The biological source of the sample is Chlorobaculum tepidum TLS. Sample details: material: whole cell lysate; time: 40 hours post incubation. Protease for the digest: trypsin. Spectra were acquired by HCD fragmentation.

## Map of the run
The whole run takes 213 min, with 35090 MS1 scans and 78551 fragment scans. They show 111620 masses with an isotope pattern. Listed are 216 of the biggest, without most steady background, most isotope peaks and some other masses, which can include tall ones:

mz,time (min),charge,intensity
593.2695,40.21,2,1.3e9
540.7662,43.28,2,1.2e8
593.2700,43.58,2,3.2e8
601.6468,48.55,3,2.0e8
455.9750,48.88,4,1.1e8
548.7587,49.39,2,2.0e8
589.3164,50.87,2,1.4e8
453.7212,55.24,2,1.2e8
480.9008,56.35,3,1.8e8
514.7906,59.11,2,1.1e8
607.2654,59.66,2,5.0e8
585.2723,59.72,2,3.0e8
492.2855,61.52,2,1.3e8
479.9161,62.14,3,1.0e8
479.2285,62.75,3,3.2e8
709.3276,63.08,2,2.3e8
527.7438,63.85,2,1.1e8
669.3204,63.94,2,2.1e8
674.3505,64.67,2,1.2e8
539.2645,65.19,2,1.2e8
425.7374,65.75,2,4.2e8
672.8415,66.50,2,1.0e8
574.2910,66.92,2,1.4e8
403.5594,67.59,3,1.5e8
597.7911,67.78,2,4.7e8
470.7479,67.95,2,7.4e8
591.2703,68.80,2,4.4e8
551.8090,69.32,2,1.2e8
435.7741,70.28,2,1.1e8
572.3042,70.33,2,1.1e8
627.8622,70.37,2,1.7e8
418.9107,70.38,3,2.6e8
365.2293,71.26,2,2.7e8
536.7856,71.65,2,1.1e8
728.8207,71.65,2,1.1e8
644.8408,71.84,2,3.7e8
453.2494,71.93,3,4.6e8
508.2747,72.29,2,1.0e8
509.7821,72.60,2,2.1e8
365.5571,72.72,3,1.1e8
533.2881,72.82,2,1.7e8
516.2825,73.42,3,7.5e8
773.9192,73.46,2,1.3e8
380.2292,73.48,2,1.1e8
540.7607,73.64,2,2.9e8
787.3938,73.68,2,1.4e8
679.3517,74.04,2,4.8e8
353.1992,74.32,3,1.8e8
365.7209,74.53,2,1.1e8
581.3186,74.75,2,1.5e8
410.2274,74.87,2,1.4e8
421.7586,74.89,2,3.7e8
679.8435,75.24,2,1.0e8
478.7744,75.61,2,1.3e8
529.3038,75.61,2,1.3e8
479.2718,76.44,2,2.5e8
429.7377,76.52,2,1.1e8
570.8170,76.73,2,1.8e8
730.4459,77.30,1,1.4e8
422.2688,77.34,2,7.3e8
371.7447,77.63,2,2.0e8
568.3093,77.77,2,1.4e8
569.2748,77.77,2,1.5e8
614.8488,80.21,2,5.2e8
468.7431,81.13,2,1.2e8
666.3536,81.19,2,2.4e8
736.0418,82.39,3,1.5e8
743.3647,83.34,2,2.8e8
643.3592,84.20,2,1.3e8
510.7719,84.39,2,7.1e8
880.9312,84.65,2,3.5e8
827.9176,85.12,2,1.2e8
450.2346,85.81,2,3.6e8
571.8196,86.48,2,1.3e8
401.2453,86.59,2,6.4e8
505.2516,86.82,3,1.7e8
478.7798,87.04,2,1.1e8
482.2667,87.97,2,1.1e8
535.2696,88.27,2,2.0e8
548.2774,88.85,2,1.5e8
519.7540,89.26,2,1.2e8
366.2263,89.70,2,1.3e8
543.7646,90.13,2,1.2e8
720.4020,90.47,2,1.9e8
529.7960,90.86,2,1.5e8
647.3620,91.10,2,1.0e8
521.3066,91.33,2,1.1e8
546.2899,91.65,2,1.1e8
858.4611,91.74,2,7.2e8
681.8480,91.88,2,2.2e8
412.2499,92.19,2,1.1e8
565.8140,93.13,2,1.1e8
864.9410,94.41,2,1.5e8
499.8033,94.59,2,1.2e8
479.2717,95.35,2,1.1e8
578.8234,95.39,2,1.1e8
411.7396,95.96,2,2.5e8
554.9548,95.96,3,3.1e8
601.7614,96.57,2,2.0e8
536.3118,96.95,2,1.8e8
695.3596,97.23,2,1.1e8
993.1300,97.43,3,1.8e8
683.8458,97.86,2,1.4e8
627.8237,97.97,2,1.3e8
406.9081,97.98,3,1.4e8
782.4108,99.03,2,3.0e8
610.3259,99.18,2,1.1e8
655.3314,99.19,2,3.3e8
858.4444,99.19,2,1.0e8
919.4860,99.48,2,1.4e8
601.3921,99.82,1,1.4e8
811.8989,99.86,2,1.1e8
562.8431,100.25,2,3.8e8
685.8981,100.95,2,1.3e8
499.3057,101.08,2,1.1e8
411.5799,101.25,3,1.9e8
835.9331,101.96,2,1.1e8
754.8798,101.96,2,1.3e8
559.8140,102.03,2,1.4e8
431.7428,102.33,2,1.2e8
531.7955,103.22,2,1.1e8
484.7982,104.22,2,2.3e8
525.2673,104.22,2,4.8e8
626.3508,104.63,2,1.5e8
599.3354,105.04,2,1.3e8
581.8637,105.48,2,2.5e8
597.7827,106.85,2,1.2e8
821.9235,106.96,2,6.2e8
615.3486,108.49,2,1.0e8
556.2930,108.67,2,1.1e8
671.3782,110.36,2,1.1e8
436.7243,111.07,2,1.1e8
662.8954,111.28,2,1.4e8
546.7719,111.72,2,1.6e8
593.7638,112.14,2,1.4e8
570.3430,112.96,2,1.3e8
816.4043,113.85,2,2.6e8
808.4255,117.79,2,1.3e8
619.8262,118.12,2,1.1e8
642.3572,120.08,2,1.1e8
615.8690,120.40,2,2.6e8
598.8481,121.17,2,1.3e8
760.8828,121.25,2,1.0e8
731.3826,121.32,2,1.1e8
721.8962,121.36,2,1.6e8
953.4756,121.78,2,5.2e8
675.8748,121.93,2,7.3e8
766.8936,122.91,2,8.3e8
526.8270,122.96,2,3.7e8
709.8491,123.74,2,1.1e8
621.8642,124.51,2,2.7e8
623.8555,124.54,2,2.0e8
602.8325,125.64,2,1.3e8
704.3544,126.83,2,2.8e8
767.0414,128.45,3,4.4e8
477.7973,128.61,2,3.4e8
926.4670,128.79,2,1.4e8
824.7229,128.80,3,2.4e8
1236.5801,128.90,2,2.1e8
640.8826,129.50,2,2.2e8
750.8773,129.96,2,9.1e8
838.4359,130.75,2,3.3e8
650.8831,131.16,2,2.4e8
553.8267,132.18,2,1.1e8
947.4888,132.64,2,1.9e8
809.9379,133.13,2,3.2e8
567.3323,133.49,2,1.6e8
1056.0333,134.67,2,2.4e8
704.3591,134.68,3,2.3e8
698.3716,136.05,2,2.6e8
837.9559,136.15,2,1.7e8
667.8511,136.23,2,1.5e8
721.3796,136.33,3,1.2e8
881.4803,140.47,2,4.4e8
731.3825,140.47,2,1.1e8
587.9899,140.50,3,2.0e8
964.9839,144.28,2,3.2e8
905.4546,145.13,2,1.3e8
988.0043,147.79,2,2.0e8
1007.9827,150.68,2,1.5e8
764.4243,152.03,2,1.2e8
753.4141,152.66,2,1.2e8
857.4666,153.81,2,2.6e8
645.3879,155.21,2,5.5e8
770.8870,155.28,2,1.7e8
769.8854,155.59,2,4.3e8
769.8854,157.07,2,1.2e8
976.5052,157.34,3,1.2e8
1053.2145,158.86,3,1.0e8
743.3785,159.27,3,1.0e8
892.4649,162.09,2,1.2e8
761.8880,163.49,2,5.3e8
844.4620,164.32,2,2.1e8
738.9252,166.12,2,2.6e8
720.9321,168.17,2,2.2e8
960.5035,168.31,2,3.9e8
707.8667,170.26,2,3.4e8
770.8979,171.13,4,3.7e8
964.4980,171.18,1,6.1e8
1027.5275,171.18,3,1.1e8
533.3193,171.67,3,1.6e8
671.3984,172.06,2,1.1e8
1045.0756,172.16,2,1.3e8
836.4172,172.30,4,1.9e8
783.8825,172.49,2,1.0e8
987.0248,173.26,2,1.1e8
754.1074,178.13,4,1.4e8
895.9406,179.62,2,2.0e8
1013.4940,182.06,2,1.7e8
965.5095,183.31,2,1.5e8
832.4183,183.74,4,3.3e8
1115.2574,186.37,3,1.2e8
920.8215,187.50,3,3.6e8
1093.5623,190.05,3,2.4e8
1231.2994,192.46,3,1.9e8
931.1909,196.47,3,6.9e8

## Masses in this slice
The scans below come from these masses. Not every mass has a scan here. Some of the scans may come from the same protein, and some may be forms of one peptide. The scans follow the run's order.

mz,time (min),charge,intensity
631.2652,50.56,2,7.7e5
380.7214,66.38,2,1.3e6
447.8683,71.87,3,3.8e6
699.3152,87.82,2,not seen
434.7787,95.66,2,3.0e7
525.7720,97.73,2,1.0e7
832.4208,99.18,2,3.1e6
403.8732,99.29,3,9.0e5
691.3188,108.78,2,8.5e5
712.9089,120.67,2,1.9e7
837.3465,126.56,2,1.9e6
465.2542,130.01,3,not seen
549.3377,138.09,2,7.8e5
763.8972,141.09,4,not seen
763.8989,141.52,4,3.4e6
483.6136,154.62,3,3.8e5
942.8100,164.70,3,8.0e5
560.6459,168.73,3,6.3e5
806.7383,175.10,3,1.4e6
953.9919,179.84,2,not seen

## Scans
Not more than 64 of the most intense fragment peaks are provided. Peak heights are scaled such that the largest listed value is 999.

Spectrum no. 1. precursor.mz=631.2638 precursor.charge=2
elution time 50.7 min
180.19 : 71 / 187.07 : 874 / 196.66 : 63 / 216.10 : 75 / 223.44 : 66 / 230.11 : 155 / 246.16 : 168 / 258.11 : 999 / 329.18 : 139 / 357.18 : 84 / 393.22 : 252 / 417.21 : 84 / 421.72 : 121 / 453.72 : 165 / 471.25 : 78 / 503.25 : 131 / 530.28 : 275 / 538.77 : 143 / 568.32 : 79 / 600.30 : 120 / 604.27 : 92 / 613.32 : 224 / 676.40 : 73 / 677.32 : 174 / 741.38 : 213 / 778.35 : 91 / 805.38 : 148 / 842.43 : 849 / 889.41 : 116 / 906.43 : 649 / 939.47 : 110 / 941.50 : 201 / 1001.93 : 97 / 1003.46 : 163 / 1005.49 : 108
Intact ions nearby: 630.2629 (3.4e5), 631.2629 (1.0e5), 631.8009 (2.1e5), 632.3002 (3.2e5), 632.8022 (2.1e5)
Interpretation: no peptide assigned

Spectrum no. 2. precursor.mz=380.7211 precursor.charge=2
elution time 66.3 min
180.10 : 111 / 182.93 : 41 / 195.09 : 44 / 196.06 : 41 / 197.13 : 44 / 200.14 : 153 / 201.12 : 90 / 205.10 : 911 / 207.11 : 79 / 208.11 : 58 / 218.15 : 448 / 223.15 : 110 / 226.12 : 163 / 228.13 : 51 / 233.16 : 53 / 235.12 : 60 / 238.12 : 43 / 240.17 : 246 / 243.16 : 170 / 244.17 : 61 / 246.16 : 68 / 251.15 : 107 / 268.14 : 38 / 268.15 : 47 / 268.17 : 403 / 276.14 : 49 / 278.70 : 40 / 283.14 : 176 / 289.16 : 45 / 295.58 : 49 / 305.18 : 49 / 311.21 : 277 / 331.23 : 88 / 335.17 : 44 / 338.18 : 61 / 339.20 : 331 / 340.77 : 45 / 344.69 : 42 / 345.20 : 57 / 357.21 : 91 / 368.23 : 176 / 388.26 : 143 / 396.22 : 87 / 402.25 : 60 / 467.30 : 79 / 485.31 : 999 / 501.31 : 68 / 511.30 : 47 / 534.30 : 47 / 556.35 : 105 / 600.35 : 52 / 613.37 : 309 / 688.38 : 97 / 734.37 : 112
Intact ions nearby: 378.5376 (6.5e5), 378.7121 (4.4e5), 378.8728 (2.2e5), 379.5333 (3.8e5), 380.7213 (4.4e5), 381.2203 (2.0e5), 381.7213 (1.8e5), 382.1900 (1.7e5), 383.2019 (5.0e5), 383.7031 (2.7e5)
Interpretation: FGAPGIAK (secure, 99%)
Source protein: Precorrin-6y c5,15-methyltransferase, decarboxylating (cbiET, Q8KFE1)
Fragment ions:
m/z 200.14: y2-H2O
m/z 201.12: y2-NH3
m/z 205.10: b2
m/z 218.15: y2
m/z 226.12: int GAP
m/z 243.16: y5 2+
m/z 268.17: int PGI
m/z 276.14: b3
m/z 283.14: int GAPG
m/z 331.23: y3
m/z 339.20: int APGI
m/z 388.26: y4
m/z 485.31: y5
m/z 556.35: y6
m/z 613.37: y7

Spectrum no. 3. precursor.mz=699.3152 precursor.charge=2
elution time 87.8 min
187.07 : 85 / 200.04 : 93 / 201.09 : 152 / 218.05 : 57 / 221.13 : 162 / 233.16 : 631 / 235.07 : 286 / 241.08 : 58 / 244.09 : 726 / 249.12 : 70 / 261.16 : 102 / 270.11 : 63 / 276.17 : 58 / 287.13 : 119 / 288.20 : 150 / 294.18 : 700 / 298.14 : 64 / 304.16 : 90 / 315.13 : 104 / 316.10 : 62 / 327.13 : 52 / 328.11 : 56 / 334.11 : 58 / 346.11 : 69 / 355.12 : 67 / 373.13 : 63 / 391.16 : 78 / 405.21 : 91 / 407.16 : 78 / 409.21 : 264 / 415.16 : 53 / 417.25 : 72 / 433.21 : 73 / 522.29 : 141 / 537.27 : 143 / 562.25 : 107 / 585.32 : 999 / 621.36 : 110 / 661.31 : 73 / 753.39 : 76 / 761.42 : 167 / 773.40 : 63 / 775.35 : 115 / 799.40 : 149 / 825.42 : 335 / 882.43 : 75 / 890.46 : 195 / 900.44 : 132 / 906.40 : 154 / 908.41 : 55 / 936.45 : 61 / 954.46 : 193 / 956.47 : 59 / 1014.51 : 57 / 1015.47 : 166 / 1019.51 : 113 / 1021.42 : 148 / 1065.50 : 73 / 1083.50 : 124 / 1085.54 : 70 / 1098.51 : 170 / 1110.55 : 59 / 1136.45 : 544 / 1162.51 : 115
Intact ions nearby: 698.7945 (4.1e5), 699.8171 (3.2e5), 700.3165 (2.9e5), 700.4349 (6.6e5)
Interpretation: AGDAEEGM[Oxidation]VIDFK (secure, 99%)
Source protein: 6-carboxy-5,6,7,8-tetrahydropterin synthase (CT1437, Q8KCI4)
Fragment ions:
m/z 244.09: b3
m/z 276.17: y2-H2O
m/z 287.13: a4
m/z 294.18: y2
m/z 315.13: b4
m/z 316.10: int EGM[Oxidation]-H2O
m/z 334.11: int EGM[Oxidation]
m/z 373.13: int GDAE
m/z 409.21: y3
m/z 522.29: y4
m/z 621.36: y5
m/z 761.42: y7-CH4SO
m/z 825.42: y7
m/z 890.46: y8-CH4SO
m/z 936.45: y8-H2O
m/z 954.46: y8
m/z 1019.51: y9-CH4SO
m/z 1065.50: y9-H2O
m/z 1083.50: y9
Likely also present: FIDDMNVEEER [z=2] - b2 261.16, y2 304.16, y3 433.21, y4 562.25, y5 661.31, y6 775.35, y7 906.40, y8 1021.42, y9 1136.45

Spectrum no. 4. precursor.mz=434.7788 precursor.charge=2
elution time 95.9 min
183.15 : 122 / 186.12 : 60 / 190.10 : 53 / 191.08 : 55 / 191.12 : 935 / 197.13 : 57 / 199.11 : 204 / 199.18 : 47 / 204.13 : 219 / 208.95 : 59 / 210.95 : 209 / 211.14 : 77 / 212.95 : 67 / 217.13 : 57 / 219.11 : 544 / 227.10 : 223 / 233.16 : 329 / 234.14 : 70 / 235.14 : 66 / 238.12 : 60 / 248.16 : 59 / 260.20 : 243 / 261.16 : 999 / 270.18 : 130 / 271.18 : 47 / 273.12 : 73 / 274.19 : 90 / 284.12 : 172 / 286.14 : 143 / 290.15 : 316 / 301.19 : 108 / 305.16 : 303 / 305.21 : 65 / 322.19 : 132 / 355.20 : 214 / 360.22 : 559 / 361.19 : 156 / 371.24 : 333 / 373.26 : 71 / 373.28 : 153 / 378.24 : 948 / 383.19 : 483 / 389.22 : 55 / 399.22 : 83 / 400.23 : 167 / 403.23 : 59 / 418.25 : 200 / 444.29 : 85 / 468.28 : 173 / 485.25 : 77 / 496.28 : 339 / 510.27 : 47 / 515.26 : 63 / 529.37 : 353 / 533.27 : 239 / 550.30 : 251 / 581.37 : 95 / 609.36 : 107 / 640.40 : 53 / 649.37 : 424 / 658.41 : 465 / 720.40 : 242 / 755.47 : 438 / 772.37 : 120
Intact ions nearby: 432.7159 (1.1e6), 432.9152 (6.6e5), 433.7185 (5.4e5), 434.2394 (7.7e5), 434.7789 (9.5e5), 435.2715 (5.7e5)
Interpretation: LPEGVILK (secure, 99%)
Source protein: 6-carboxy-5,6,7,8-tetrahydropterin synthase (CT1437, Q8KCI4)
Fragment ions:
m/z 183.15: a2
m/z 211.14: b2
m/z 260.20: y2
m/z 270.18: int GVI
m/z 284.12: int PEG
m/z 286.14: int EGV
m/z 373.28: y3
m/z 378.24: y7 2+
m/z 383.19: int PEGV
m/z 399.22: int EGVI
m/z 468.28: a5
m/z 496.28: b5
m/z 529.37: y5
m/z 581.37: a6
m/z 609.36: b6
m/z 640.40: y6-H2O
m/z 658.41: y6
m/z 755.47: y7

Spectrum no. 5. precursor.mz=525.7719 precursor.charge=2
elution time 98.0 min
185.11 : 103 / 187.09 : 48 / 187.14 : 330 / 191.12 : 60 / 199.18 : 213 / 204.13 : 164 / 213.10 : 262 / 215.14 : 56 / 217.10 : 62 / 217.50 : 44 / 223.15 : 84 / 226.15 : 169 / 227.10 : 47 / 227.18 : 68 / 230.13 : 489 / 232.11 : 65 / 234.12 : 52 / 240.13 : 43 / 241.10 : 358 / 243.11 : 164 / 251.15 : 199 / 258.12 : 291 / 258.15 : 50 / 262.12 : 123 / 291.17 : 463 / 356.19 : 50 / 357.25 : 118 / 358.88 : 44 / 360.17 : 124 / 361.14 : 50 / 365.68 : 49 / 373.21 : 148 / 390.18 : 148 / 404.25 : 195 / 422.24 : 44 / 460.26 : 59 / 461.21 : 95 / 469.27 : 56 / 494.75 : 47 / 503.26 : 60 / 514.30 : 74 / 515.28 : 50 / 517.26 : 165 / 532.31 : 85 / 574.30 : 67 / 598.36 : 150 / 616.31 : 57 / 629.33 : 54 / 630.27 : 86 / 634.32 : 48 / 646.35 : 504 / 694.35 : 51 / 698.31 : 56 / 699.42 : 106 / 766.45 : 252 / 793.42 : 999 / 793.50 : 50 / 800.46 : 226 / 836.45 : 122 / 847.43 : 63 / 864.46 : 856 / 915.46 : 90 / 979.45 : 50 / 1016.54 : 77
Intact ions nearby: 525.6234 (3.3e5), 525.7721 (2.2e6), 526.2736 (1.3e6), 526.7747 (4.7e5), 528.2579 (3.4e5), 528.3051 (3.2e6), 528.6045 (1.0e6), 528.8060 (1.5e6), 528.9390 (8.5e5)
Interpretation: WAFNQISGK (secure, 99%)
Source protein: 6-carboxy-5,6,7,8-tetrahydropterin synthase (CT1437, Q8KCI4)
Fragment ions:
m/z 204.13: y2
m/z 230.13: a2
m/z 234.12: int FN-CO
m/z 243.11: int NQ
m/z 258.12: b2
m/z 258.15: y5-NH3 2+
m/z 262.12: int FN
m/z 291.17: y3
m/z 356.19: int NQI
m/z 390.18: int FNQ
m/z 404.25: y4
m/z 461.21: int AFNQ
m/z 503.26: int FNQI
m/z 514.30: y5-H2O
m/z 515.28: y5-NH3
m/z 517.26: precursor-NH3 2+
m/z 532.31: y5
m/z 629.33: y6-NH3
m/z 630.27: b5-NH3
m/z 646.35: y6
m/z 793.42: y7
m/z 847.43: y8-NH3
m/z 864.46: y8

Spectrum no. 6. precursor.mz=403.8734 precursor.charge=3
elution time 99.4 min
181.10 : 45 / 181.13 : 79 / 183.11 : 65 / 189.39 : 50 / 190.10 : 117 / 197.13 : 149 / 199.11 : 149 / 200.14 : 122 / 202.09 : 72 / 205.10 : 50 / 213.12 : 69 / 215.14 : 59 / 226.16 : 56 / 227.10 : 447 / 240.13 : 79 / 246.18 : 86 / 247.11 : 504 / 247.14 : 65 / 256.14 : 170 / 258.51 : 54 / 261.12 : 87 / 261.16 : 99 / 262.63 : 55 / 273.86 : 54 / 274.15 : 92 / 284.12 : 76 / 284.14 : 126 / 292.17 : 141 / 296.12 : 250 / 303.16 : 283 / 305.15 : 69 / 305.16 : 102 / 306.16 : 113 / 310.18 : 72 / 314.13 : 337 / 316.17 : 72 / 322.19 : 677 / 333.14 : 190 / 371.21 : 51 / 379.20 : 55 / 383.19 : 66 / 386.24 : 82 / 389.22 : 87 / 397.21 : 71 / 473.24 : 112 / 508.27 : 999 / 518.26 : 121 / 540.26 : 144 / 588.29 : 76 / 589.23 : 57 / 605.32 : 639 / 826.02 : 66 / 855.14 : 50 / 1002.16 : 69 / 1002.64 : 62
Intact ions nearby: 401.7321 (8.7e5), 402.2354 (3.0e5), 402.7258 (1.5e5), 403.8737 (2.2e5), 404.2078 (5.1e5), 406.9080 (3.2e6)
Interpretation: KYPESPWFR (secure, 99%)
Source protein: DoxX family protein (CT1188, Q8KD66)
Fragment ions:
m/z 274.15: b2-H2O
m/z 292.17: b2
m/z 296.12: int PES-H2O
m/z 303.16: y4 2+
m/z 305.16: y2-NH3
m/z 314.13: int PES
m/z 322.19: y2
m/z 371.21: b3-H2O
m/z 389.22: b3
m/z 508.27: y3
m/z 518.26: b4
m/z 588.29: y4-NH3
m/z 605.32: y4

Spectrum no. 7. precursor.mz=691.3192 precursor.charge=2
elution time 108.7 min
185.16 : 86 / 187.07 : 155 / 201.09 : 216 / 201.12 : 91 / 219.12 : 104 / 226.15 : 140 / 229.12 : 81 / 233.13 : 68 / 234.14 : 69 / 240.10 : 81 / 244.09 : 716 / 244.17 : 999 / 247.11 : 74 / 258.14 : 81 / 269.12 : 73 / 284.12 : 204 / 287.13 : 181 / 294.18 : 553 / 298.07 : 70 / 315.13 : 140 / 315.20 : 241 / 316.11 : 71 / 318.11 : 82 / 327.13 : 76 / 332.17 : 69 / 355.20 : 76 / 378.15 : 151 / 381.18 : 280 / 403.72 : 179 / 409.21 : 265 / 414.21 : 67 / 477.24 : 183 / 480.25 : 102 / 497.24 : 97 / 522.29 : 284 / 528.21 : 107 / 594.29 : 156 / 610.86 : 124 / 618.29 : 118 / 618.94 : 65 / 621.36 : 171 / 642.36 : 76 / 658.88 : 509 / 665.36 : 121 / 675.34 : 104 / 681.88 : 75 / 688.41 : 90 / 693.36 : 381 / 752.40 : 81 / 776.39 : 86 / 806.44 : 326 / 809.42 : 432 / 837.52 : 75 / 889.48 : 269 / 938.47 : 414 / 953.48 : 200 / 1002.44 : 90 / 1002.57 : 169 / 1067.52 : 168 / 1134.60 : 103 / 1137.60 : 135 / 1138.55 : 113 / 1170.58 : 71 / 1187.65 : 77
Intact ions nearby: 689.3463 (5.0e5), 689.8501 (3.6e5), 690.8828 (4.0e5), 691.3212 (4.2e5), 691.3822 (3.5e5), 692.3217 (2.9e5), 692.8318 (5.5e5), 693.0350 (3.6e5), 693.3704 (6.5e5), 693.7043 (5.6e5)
Relative to scan 3, this peptide measures about 15.99 Da lighter. The peaks in common include scan 3's b3, b4, y2, y3, y4 and y5. Moved by the same mass: scan 3's y7 to 809.42, y8 to 938.47, y9 to 1067.52.
Interpretation: AGDAEEGMVIDFK (secure, 99%)
Source protein: 6-carboxy-5,6,7,8-tetrahydropterin synthase (CT1437, Q8KCI4)
Fragment ions:
m/z 244.09: b3
m/z 287.13: a4
m/z 294.18: y2
m/z 315.13: b4
m/z 316.11: int DAE
m/z 318.11: int EGM
m/z 409.21: y3
m/z 522.29: y4
m/z 618.29: y11-H2O 2+
m/z 621.36: y5
m/z 752.40: y6
m/z 809.42: y7
m/z 938.47: y8
m/z 1067.52: y9
m/z 1138.55: y10

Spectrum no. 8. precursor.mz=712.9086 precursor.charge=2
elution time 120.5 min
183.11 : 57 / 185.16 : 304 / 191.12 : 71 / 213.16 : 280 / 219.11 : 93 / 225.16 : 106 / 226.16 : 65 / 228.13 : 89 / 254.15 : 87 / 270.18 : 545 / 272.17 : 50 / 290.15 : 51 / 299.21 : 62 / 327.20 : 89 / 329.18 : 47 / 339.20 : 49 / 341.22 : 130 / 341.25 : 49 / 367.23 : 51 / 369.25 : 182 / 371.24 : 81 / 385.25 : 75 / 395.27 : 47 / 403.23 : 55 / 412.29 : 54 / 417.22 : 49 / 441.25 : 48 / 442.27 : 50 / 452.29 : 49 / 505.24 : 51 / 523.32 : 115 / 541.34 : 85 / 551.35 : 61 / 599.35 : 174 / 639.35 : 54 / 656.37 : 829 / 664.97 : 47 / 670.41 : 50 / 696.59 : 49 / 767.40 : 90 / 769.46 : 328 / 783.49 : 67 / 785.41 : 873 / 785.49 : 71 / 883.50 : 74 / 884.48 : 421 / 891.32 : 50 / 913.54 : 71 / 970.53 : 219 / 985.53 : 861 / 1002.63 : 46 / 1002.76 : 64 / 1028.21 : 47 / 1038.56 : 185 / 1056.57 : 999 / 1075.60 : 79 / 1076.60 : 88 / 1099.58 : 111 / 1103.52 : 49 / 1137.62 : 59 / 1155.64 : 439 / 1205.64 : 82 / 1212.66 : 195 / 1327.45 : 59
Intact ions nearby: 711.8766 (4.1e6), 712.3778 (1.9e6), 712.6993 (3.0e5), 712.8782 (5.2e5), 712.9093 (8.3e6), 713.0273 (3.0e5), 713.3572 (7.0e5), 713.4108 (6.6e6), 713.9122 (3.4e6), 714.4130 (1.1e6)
Interpretation: GVIVATVEGPVIDR (secure, 99%)
Source protein: 6-carboxy-5,6,7,8-tetrahydropterin synthase (CT1437, Q8KCI4)
Fragment ions:
m/z 185.16: int VI-CO
m/z 213.16: int VI
m/z 254.15: int GPV
m/z 270.18: b3
m/z 290.15: y2
m/z 341.25: a4
m/z 367.23: int GPVI
m/z 369.25: b4
m/z 403.23: y3
m/z 523.32: b6-H2O
m/z 599.35: y5
m/z 639.35: y6-NH3
m/z 656.37: y6
m/z 767.40: y7-H2O
m/z 785.41: y7
m/z 884.48: y8
m/z 985.53: y9
m/z 1038.56: y10-H2O
m/z 1056.57: y10
m/z 1137.62: y11-H2O
m/z 1155.64: y11

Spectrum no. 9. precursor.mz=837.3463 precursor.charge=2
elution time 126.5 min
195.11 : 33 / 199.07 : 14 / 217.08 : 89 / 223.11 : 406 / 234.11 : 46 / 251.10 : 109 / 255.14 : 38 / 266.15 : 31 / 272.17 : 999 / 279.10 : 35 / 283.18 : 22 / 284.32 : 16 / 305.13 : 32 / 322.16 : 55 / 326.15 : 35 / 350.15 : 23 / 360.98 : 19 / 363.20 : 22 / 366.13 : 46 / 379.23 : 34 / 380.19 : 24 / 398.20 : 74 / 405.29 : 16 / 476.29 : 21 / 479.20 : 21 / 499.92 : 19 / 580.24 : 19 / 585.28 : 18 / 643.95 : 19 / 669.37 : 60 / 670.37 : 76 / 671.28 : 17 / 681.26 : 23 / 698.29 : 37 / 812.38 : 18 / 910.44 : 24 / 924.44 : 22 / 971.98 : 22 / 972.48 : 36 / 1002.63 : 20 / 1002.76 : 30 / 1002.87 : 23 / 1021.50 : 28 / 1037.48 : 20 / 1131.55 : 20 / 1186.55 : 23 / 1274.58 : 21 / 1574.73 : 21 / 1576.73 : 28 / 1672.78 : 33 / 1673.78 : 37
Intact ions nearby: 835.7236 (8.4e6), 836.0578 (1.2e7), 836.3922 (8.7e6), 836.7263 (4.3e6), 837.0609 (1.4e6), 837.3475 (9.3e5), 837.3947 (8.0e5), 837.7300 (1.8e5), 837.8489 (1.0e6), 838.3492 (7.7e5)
Interpretation: WYETPNNWADYTGG (probable, 90%)
Source protein: 6-carboxy-5,6,7,8-tetrahydropterin synthase (CT1437, Q8KCI4)
Fragment ions:
m/z 234.11: y3
m/z 322.16: a2
m/z 350.15: b2
m/z 479.20: b3
m/z 580.24: b4

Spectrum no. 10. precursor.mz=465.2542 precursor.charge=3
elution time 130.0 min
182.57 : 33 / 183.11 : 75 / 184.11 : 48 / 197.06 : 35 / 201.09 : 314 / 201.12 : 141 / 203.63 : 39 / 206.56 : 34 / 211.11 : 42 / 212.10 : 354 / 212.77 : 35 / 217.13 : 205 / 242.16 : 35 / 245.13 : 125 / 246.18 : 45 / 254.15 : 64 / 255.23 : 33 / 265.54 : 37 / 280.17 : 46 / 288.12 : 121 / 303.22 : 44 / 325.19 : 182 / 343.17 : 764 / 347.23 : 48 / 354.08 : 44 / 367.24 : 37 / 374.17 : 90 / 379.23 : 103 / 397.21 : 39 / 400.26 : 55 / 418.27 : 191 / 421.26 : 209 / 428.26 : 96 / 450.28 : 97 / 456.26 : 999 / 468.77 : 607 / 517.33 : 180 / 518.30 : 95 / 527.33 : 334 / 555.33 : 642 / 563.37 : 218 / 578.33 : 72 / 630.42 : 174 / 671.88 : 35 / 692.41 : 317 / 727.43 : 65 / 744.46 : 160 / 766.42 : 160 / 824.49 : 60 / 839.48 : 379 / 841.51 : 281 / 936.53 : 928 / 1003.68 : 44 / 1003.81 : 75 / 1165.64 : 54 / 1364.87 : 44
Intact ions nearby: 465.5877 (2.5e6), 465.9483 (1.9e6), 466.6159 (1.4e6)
Interpretation: ASAEVPFELFKR (secure, 99%)
Source protein: Serine cycle enzyme, putative (CT0720, Q8KEG9)
Fragment ions:
m/z 212.10: b3-H2O
m/z 217.13: y3-NH3 2+
m/z 288.12: int SAE
m/z 303.22: y2
m/z 374.17: int PFE
m/z 397.21: int AEVP
m/z 450.28: y3
m/z 468.77: y7 2+
m/z 518.30: y8 2+
m/z 563.37: y4
m/z 692.41: y5
m/z 839.48: y6
m/z 936.53: y7
Likely also present: RADLVPNLVATVK [z=3] - y2 246.18, b3 343.17, y3 347.23, y4 418.27, b4 456.26, y5 517.33, b5 555.33, y6 630.42, y7 744.46, b7 766.42, y8 841.51

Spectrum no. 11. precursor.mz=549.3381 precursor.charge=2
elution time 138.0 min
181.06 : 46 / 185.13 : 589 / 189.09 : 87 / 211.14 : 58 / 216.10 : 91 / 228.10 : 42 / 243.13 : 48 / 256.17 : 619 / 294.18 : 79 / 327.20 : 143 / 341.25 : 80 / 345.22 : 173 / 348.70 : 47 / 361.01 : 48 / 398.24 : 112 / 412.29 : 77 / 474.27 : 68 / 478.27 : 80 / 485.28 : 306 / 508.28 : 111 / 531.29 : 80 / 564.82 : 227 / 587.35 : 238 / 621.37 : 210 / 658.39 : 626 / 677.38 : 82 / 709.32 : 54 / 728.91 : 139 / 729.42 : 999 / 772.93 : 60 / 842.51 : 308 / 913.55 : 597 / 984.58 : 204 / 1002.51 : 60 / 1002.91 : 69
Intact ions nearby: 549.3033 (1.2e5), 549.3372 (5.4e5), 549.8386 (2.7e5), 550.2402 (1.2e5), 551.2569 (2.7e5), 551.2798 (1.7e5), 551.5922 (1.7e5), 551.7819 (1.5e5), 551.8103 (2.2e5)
Interpretation: LAALAALELGR (secure, 99%)
Source protein: Precorrin-6y c5,15-methyltransferase, decarboxylating (cbiET, Q8KFE1)
Fragment ions:
m/z 185.13: b2
m/z 243.13: int LE
m/z 256.17: b3
m/z 294.18: y5 2+
m/z 327.20: int AALA
m/z 345.22: y3
m/z 474.27: y4
m/z 587.35: y5
m/z 658.39: y6
m/z 729.42: y7
m/z 842.51: y8
m/z 913.55: y9
m/z 984.58: y10

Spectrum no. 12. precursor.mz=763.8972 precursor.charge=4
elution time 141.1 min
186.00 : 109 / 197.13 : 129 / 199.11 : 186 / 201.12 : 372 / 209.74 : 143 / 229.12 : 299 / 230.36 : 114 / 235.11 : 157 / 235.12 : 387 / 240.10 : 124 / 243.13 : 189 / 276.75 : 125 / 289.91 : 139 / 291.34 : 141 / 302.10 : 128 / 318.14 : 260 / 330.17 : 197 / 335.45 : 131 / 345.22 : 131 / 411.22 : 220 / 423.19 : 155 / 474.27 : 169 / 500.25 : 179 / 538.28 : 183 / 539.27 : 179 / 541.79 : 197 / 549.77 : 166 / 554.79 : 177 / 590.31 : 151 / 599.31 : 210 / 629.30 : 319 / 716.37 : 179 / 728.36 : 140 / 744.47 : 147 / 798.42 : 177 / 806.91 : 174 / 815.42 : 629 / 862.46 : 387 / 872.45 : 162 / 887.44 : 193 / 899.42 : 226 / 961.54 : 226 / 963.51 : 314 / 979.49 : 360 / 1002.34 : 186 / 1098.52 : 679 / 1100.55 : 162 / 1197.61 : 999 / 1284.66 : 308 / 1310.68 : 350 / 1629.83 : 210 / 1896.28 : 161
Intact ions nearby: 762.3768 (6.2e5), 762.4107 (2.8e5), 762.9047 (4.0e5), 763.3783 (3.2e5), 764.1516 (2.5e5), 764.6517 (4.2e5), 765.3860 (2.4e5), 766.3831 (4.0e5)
Interpretation: VEQLYHEQAVLIPTFSPHTVSTTEGIR (secure, 99%)
Source protein: Calcium/calmodulin-dependent protein kinase II association-domain domain-containing protein (CT1354, Q8KCQ9)
Fragment ions:
m/z 199.11: int PT
m/z 201.12: a2
m/z 229.12: b2
m/z 235.11: int FS
m/z 235.12: int PH
m/z 345.22: y3
m/z 474.27: y4
m/z 541.79: y10-H2O 2+
m/z 549.77: b9 2+
m/z 590.31: y11-H2O 2+
m/z 716.37: y13 2+
m/z 806.91: y15-NH3 2+
m/z 815.42: y15 2+
m/z 862.46: y8
m/z 899.42: b7
m/z 963.51: y9
m/z 1098.52: b9
m/z 1284.66: y12
m/z 1310.68: b11
m/z 1629.83: y15

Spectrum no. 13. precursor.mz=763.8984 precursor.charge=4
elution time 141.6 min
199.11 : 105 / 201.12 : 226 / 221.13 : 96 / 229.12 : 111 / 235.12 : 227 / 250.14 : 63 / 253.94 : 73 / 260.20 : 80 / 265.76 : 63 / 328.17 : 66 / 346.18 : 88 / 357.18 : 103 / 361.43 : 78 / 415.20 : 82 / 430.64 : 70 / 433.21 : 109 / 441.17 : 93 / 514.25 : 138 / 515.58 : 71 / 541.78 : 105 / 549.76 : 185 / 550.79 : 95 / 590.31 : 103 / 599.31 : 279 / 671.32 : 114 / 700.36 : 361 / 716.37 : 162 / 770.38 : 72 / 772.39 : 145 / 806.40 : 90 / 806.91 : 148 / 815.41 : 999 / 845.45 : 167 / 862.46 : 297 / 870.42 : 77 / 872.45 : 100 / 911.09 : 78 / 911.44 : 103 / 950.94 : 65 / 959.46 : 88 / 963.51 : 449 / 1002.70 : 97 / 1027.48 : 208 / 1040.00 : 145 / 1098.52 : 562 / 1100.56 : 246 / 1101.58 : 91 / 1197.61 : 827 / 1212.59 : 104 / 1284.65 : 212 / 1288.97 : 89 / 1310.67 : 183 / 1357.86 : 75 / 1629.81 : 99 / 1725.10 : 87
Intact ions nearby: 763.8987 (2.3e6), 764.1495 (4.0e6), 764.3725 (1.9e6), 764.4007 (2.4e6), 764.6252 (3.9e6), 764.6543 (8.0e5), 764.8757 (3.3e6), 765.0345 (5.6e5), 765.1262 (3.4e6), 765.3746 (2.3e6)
Same precursor as scan 12. Recurring here: that scan's b9 2+, b11, y8, y9, y12, y13 2+, y15 and y15 2+.
Interpretation: VEQLYHEQAVLIPTFSPHTVSTTEGIR (secure, 99%)
Source protein: Calcium/calmodulin-dependent protein kinase II association-domain domain-containing protein (CT1354, Q8KCQ9)
Fragment ions:
m/z 199.11: int PT
m/z 201.12: a2
m/z 229.12: b2
m/z 235.12: int PH
m/z 328.17: int PTF-H2O
m/z 346.18: int PTF
m/z 357.18: b3
m/z 433.21: int PTFS
m/z 514.25: b8 2+
m/z 541.78: y10-H2O 2+
m/z 549.76: b9 2+
m/z 550.79: y10 2+
m/z 590.31: y11-H2O 2+
m/z 599.31: y11 2+
m/z 716.37: y13 2+
m/z 770.38: b6
m/z 806.40: y15-H2O 2+
m/z 806.91: y15-NH3 2+
m/z 815.41: y15 2+
m/z 862.46: y8
m/z 963.51: y9
m/z 1027.48: b8
m/z 1098.52: b9
m/z 1100.56: y10
m/z 1284.65: y12
m/z 1310.67: b11
m/z 1629.81: y15

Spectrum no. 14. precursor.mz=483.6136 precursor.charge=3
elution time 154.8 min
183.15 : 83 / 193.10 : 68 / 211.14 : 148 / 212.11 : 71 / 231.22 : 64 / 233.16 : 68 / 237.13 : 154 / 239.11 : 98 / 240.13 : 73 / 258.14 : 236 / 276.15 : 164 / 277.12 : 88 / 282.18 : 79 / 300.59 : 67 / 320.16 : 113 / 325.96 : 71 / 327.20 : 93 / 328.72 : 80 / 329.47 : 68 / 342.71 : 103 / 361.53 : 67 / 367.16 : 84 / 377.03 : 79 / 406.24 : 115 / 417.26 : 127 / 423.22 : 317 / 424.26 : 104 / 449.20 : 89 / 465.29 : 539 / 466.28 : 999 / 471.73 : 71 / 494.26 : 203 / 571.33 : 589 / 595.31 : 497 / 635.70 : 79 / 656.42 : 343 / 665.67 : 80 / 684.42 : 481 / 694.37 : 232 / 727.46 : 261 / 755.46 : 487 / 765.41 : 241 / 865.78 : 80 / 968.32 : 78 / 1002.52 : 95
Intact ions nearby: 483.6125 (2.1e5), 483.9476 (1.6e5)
Interpretation: LRFPGLAVTAFEK (secure, 99%)
Source protein: Precorrin-6y c5,15-methyltransferase, decarboxylating (cbiET, Q8KFE1)
Fragment ions:
m/z 258.14: y2-H2O
m/z 276.15: y2
m/z 277.12: int FE
m/z 320.16: int TAF
m/z 342.71: b6 2+
m/z 417.26: b3
m/z 423.22: y3
m/z 449.20: int TAFE
m/z 494.26: y4
m/z 571.33: b5
m/z 595.31: y5
m/z 656.42: a6
m/z 684.42: b6
m/z 694.37: y6
m/z 727.46: a7
m/z 755.46: b7
m/z 765.41: y7

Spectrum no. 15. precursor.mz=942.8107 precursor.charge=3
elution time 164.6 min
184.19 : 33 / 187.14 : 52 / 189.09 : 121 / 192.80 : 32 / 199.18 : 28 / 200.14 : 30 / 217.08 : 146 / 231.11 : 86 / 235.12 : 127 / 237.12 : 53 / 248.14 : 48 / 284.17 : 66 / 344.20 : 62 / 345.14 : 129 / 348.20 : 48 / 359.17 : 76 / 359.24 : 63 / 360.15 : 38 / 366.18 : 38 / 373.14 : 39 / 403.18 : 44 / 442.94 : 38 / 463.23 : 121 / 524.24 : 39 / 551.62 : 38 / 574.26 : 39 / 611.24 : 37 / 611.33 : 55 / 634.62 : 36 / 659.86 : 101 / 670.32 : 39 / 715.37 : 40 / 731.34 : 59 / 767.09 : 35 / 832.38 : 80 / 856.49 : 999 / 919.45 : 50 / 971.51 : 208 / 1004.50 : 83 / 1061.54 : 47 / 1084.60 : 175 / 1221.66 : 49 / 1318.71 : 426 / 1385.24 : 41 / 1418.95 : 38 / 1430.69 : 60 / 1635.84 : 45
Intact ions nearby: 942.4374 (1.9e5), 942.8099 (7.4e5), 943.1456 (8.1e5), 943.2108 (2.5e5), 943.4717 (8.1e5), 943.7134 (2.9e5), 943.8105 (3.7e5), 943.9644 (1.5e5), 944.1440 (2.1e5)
Interpretation: SEQFTLIGLSDSTEPHLDPSAIEAIR (probable, 90%)
Source protein: Precorrin-6y c5,15-methyltransferase, decarboxylating (cbiET, Q8KFE1)
Fragment ions:
m/z 189.09: a2
m/z 217.08: b2
m/z 235.12: int PH
m/z 345.14: b3
m/z 348.20: int PHL
m/z 359.24: y3
m/z 366.18: int HLD
m/z 403.18: int LSDS
m/z 463.23: int PHLD
m/z 611.33: y11 2+
m/z 659.86: y12 2+
m/z 715.37: y13-H2O 2+
m/z 856.49: y8
m/z 919.45: y17 2+
m/z 971.51: y9
m/z 1004.50: y19 2+
m/z 1084.60: y10
m/z 1221.66: y11
m/z 1318.71: y12
m/z 1635.84: y15

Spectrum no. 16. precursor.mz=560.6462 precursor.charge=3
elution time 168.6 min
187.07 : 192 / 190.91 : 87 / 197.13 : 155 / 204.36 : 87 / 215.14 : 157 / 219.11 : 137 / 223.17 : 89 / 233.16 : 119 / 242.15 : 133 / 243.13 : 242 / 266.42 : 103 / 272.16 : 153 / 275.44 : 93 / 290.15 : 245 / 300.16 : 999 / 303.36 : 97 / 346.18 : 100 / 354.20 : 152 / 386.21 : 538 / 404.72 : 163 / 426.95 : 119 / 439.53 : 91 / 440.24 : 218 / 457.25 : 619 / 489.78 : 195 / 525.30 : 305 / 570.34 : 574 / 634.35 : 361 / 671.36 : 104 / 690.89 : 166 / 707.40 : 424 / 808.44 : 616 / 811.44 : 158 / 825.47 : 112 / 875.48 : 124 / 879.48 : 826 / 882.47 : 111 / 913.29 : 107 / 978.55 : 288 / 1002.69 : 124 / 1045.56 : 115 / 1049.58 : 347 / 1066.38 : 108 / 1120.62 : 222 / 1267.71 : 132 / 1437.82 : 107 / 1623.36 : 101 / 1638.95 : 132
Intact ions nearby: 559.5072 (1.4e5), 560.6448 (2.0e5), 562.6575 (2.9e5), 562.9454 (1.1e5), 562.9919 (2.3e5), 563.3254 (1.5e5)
Interpretation: LGELFAAVATHLAPGGR (secure, 99%)
Source protein: Precorrin-6y c5,15-methyltransferase, decarboxylating (cbiET, Q8KFE1)
Fragment ions:
m/z 187.07: int GE
m/z 215.14: int EL-CO
m/z 219.11: int FA
m/z 242.15: int AAV
m/z 243.13: int EL
m/z 272.16: a3
m/z 290.15: int FAA
m/z 300.16: b3
m/z 354.20: y7 2+
m/z 386.21: y4
m/z 404.72: y8 2+
m/z 440.24: y9 2+
m/z 457.25: y5
m/z 489.78: y10 2+
m/z 525.30: y11 2+
m/z 570.34: y6
m/z 634.35: y13 2+
m/z 690.89: y14 2+
m/z 707.40: y7
m/z 808.44: y8
m/z 879.48: y9
m/z 978.55: y10
m/z 1049.58: y11
m/z 1120.62: y12

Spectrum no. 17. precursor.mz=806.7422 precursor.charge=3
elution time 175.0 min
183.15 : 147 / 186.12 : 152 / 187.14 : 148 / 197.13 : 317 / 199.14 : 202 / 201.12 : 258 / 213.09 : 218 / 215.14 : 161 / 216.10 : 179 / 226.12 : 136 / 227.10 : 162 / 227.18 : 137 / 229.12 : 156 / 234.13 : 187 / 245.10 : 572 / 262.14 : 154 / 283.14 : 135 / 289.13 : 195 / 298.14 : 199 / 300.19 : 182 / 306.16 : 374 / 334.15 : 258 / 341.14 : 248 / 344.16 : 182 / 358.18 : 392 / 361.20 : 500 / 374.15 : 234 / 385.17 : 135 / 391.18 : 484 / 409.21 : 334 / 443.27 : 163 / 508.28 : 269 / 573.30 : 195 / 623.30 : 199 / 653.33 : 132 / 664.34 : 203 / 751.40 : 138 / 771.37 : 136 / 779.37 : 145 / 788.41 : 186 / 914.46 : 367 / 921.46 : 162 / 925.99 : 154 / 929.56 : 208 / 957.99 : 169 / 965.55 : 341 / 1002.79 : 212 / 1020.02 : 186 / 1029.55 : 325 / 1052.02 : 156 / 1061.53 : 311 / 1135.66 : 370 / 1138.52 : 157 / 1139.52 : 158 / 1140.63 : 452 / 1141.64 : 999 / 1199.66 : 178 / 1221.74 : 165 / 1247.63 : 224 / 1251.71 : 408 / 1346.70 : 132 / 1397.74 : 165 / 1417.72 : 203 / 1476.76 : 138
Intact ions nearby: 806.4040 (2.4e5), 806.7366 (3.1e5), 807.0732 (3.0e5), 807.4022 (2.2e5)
Interpretation: ISDPVM[Oxidation]FGHAVSVFYKDVFDK isolated at M+1 (probable, 90%)
Source protein: Isocitrate dehydrogenase [NADP] (icd, Q8KFH5)
Fragment ions:
m/z 201.12: b2
m/z 262.14: y2
m/z 298.14: b3-H2O
m/z 409.21: y3
m/z 508.28: y4
m/z 623.30: y5
m/z 751.40: y6
m/z 914.46: y7
m/z 1061.53: y8
m/z 1247.63: y10
m/z 1346.70: y11

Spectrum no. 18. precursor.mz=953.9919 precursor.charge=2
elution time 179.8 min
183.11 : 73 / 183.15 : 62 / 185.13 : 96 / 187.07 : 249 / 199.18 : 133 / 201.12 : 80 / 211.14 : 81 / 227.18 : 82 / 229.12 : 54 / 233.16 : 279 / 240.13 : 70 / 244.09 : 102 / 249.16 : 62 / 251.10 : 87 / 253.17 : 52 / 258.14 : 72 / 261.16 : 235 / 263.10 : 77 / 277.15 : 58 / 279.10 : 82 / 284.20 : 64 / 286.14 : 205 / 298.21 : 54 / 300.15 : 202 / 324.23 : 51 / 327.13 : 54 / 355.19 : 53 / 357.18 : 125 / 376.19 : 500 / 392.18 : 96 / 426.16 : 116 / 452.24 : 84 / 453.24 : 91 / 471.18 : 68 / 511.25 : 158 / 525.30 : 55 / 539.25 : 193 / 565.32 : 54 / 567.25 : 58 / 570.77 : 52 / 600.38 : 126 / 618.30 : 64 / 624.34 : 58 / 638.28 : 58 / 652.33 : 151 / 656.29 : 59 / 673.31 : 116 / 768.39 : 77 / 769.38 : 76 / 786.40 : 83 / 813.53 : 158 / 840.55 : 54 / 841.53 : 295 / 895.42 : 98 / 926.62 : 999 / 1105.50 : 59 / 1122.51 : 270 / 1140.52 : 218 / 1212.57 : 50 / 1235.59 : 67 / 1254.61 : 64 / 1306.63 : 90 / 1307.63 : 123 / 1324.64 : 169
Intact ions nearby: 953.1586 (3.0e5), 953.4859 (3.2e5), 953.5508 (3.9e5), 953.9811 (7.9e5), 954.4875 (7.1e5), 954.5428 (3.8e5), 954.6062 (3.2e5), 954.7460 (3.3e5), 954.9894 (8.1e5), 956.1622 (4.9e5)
Interpretation: unknown

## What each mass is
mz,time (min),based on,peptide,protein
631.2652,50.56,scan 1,no label,-
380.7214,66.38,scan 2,FGAPGIAK,cbiET
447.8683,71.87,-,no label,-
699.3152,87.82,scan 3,AGDAEEGM[Oxidation]VIDFK,"6-carboxy-5,6,7,8-tetrahydropterin synthase (Q8KCI4)"
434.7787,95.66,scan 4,LPEGVILK,"6-carboxy-5,6,7,8-tetrahydropterin synthase (Q8KCI4)"
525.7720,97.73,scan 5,WAFNQISGK,"6-carboxy-5,6,7,8-tetrahydropterin synthase (Q8KCI4)"
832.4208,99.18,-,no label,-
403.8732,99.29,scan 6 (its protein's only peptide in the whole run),KYPESPWFR,DoxX family protein (Q8KD66) (rests on one peptide)
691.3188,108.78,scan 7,AGDAEEGMVIDFK,"6-carboxy-5,6,7,8-tetrahydropterin synthase (Q8KCI4)"
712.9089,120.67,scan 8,GVIVATVEGPVIDR,"6-carboxy-5,6,7,8-tetrahydropterin synthase (Q8KCI4)"
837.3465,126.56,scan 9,WYETPNNWADYTGG,"6-carboxy-5,6,7,8-tetrahydropterin synthase (Q8KCI4)"
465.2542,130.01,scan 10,ASAEVPFELFKR,"Serine cycle enzyme, putative (Q8KEG9)"
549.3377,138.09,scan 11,LAALAALELGR,cbiET
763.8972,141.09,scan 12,VEQLYHEQAVLIPTFSPHTVSTTEGIR,Calcium/calmodulin-dependent protein kinase II association-domain domain-containing protein (Q8KCQ9)
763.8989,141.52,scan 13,VEQLYHEQAVLIPTFSPHTVSTTEGIR,Calcium/calmodulin-dependent protein kinase II association-domain domain-containing protein (Q8KCQ9)
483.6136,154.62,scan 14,LRFPGLAVTAFEK,cbiET
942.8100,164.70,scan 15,SEQFTLIGLSDSTEPHLDPSAIEAIR,cbiET
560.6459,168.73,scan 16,LGELFAAVATHLAPGGR,cbiET
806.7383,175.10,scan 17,ISDPVM[Oxidation]FGHAVSVFYKDVFDK isolated at M+1,icd
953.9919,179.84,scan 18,no label,-

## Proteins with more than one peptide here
- Scans 2, 11, 14, 15 and 16: 5 peptides of Precorrin-6y c5,15-methyltransferase, decarboxylating (cbiET, Q8KFE1). These scans cover residues 2-27, 241-251, 271-283, 298-305 and 336-352 of its 400 residues.
- Scans 3, 4, 5, 7, 8 and 9: 5 peptides of 6-carboxy-5,6,7,8-tetrahydropterin synthase (CT1437, Q8KCI4). These scans cover residues 66-92, 145-161 and 165-178 of its 178 residues.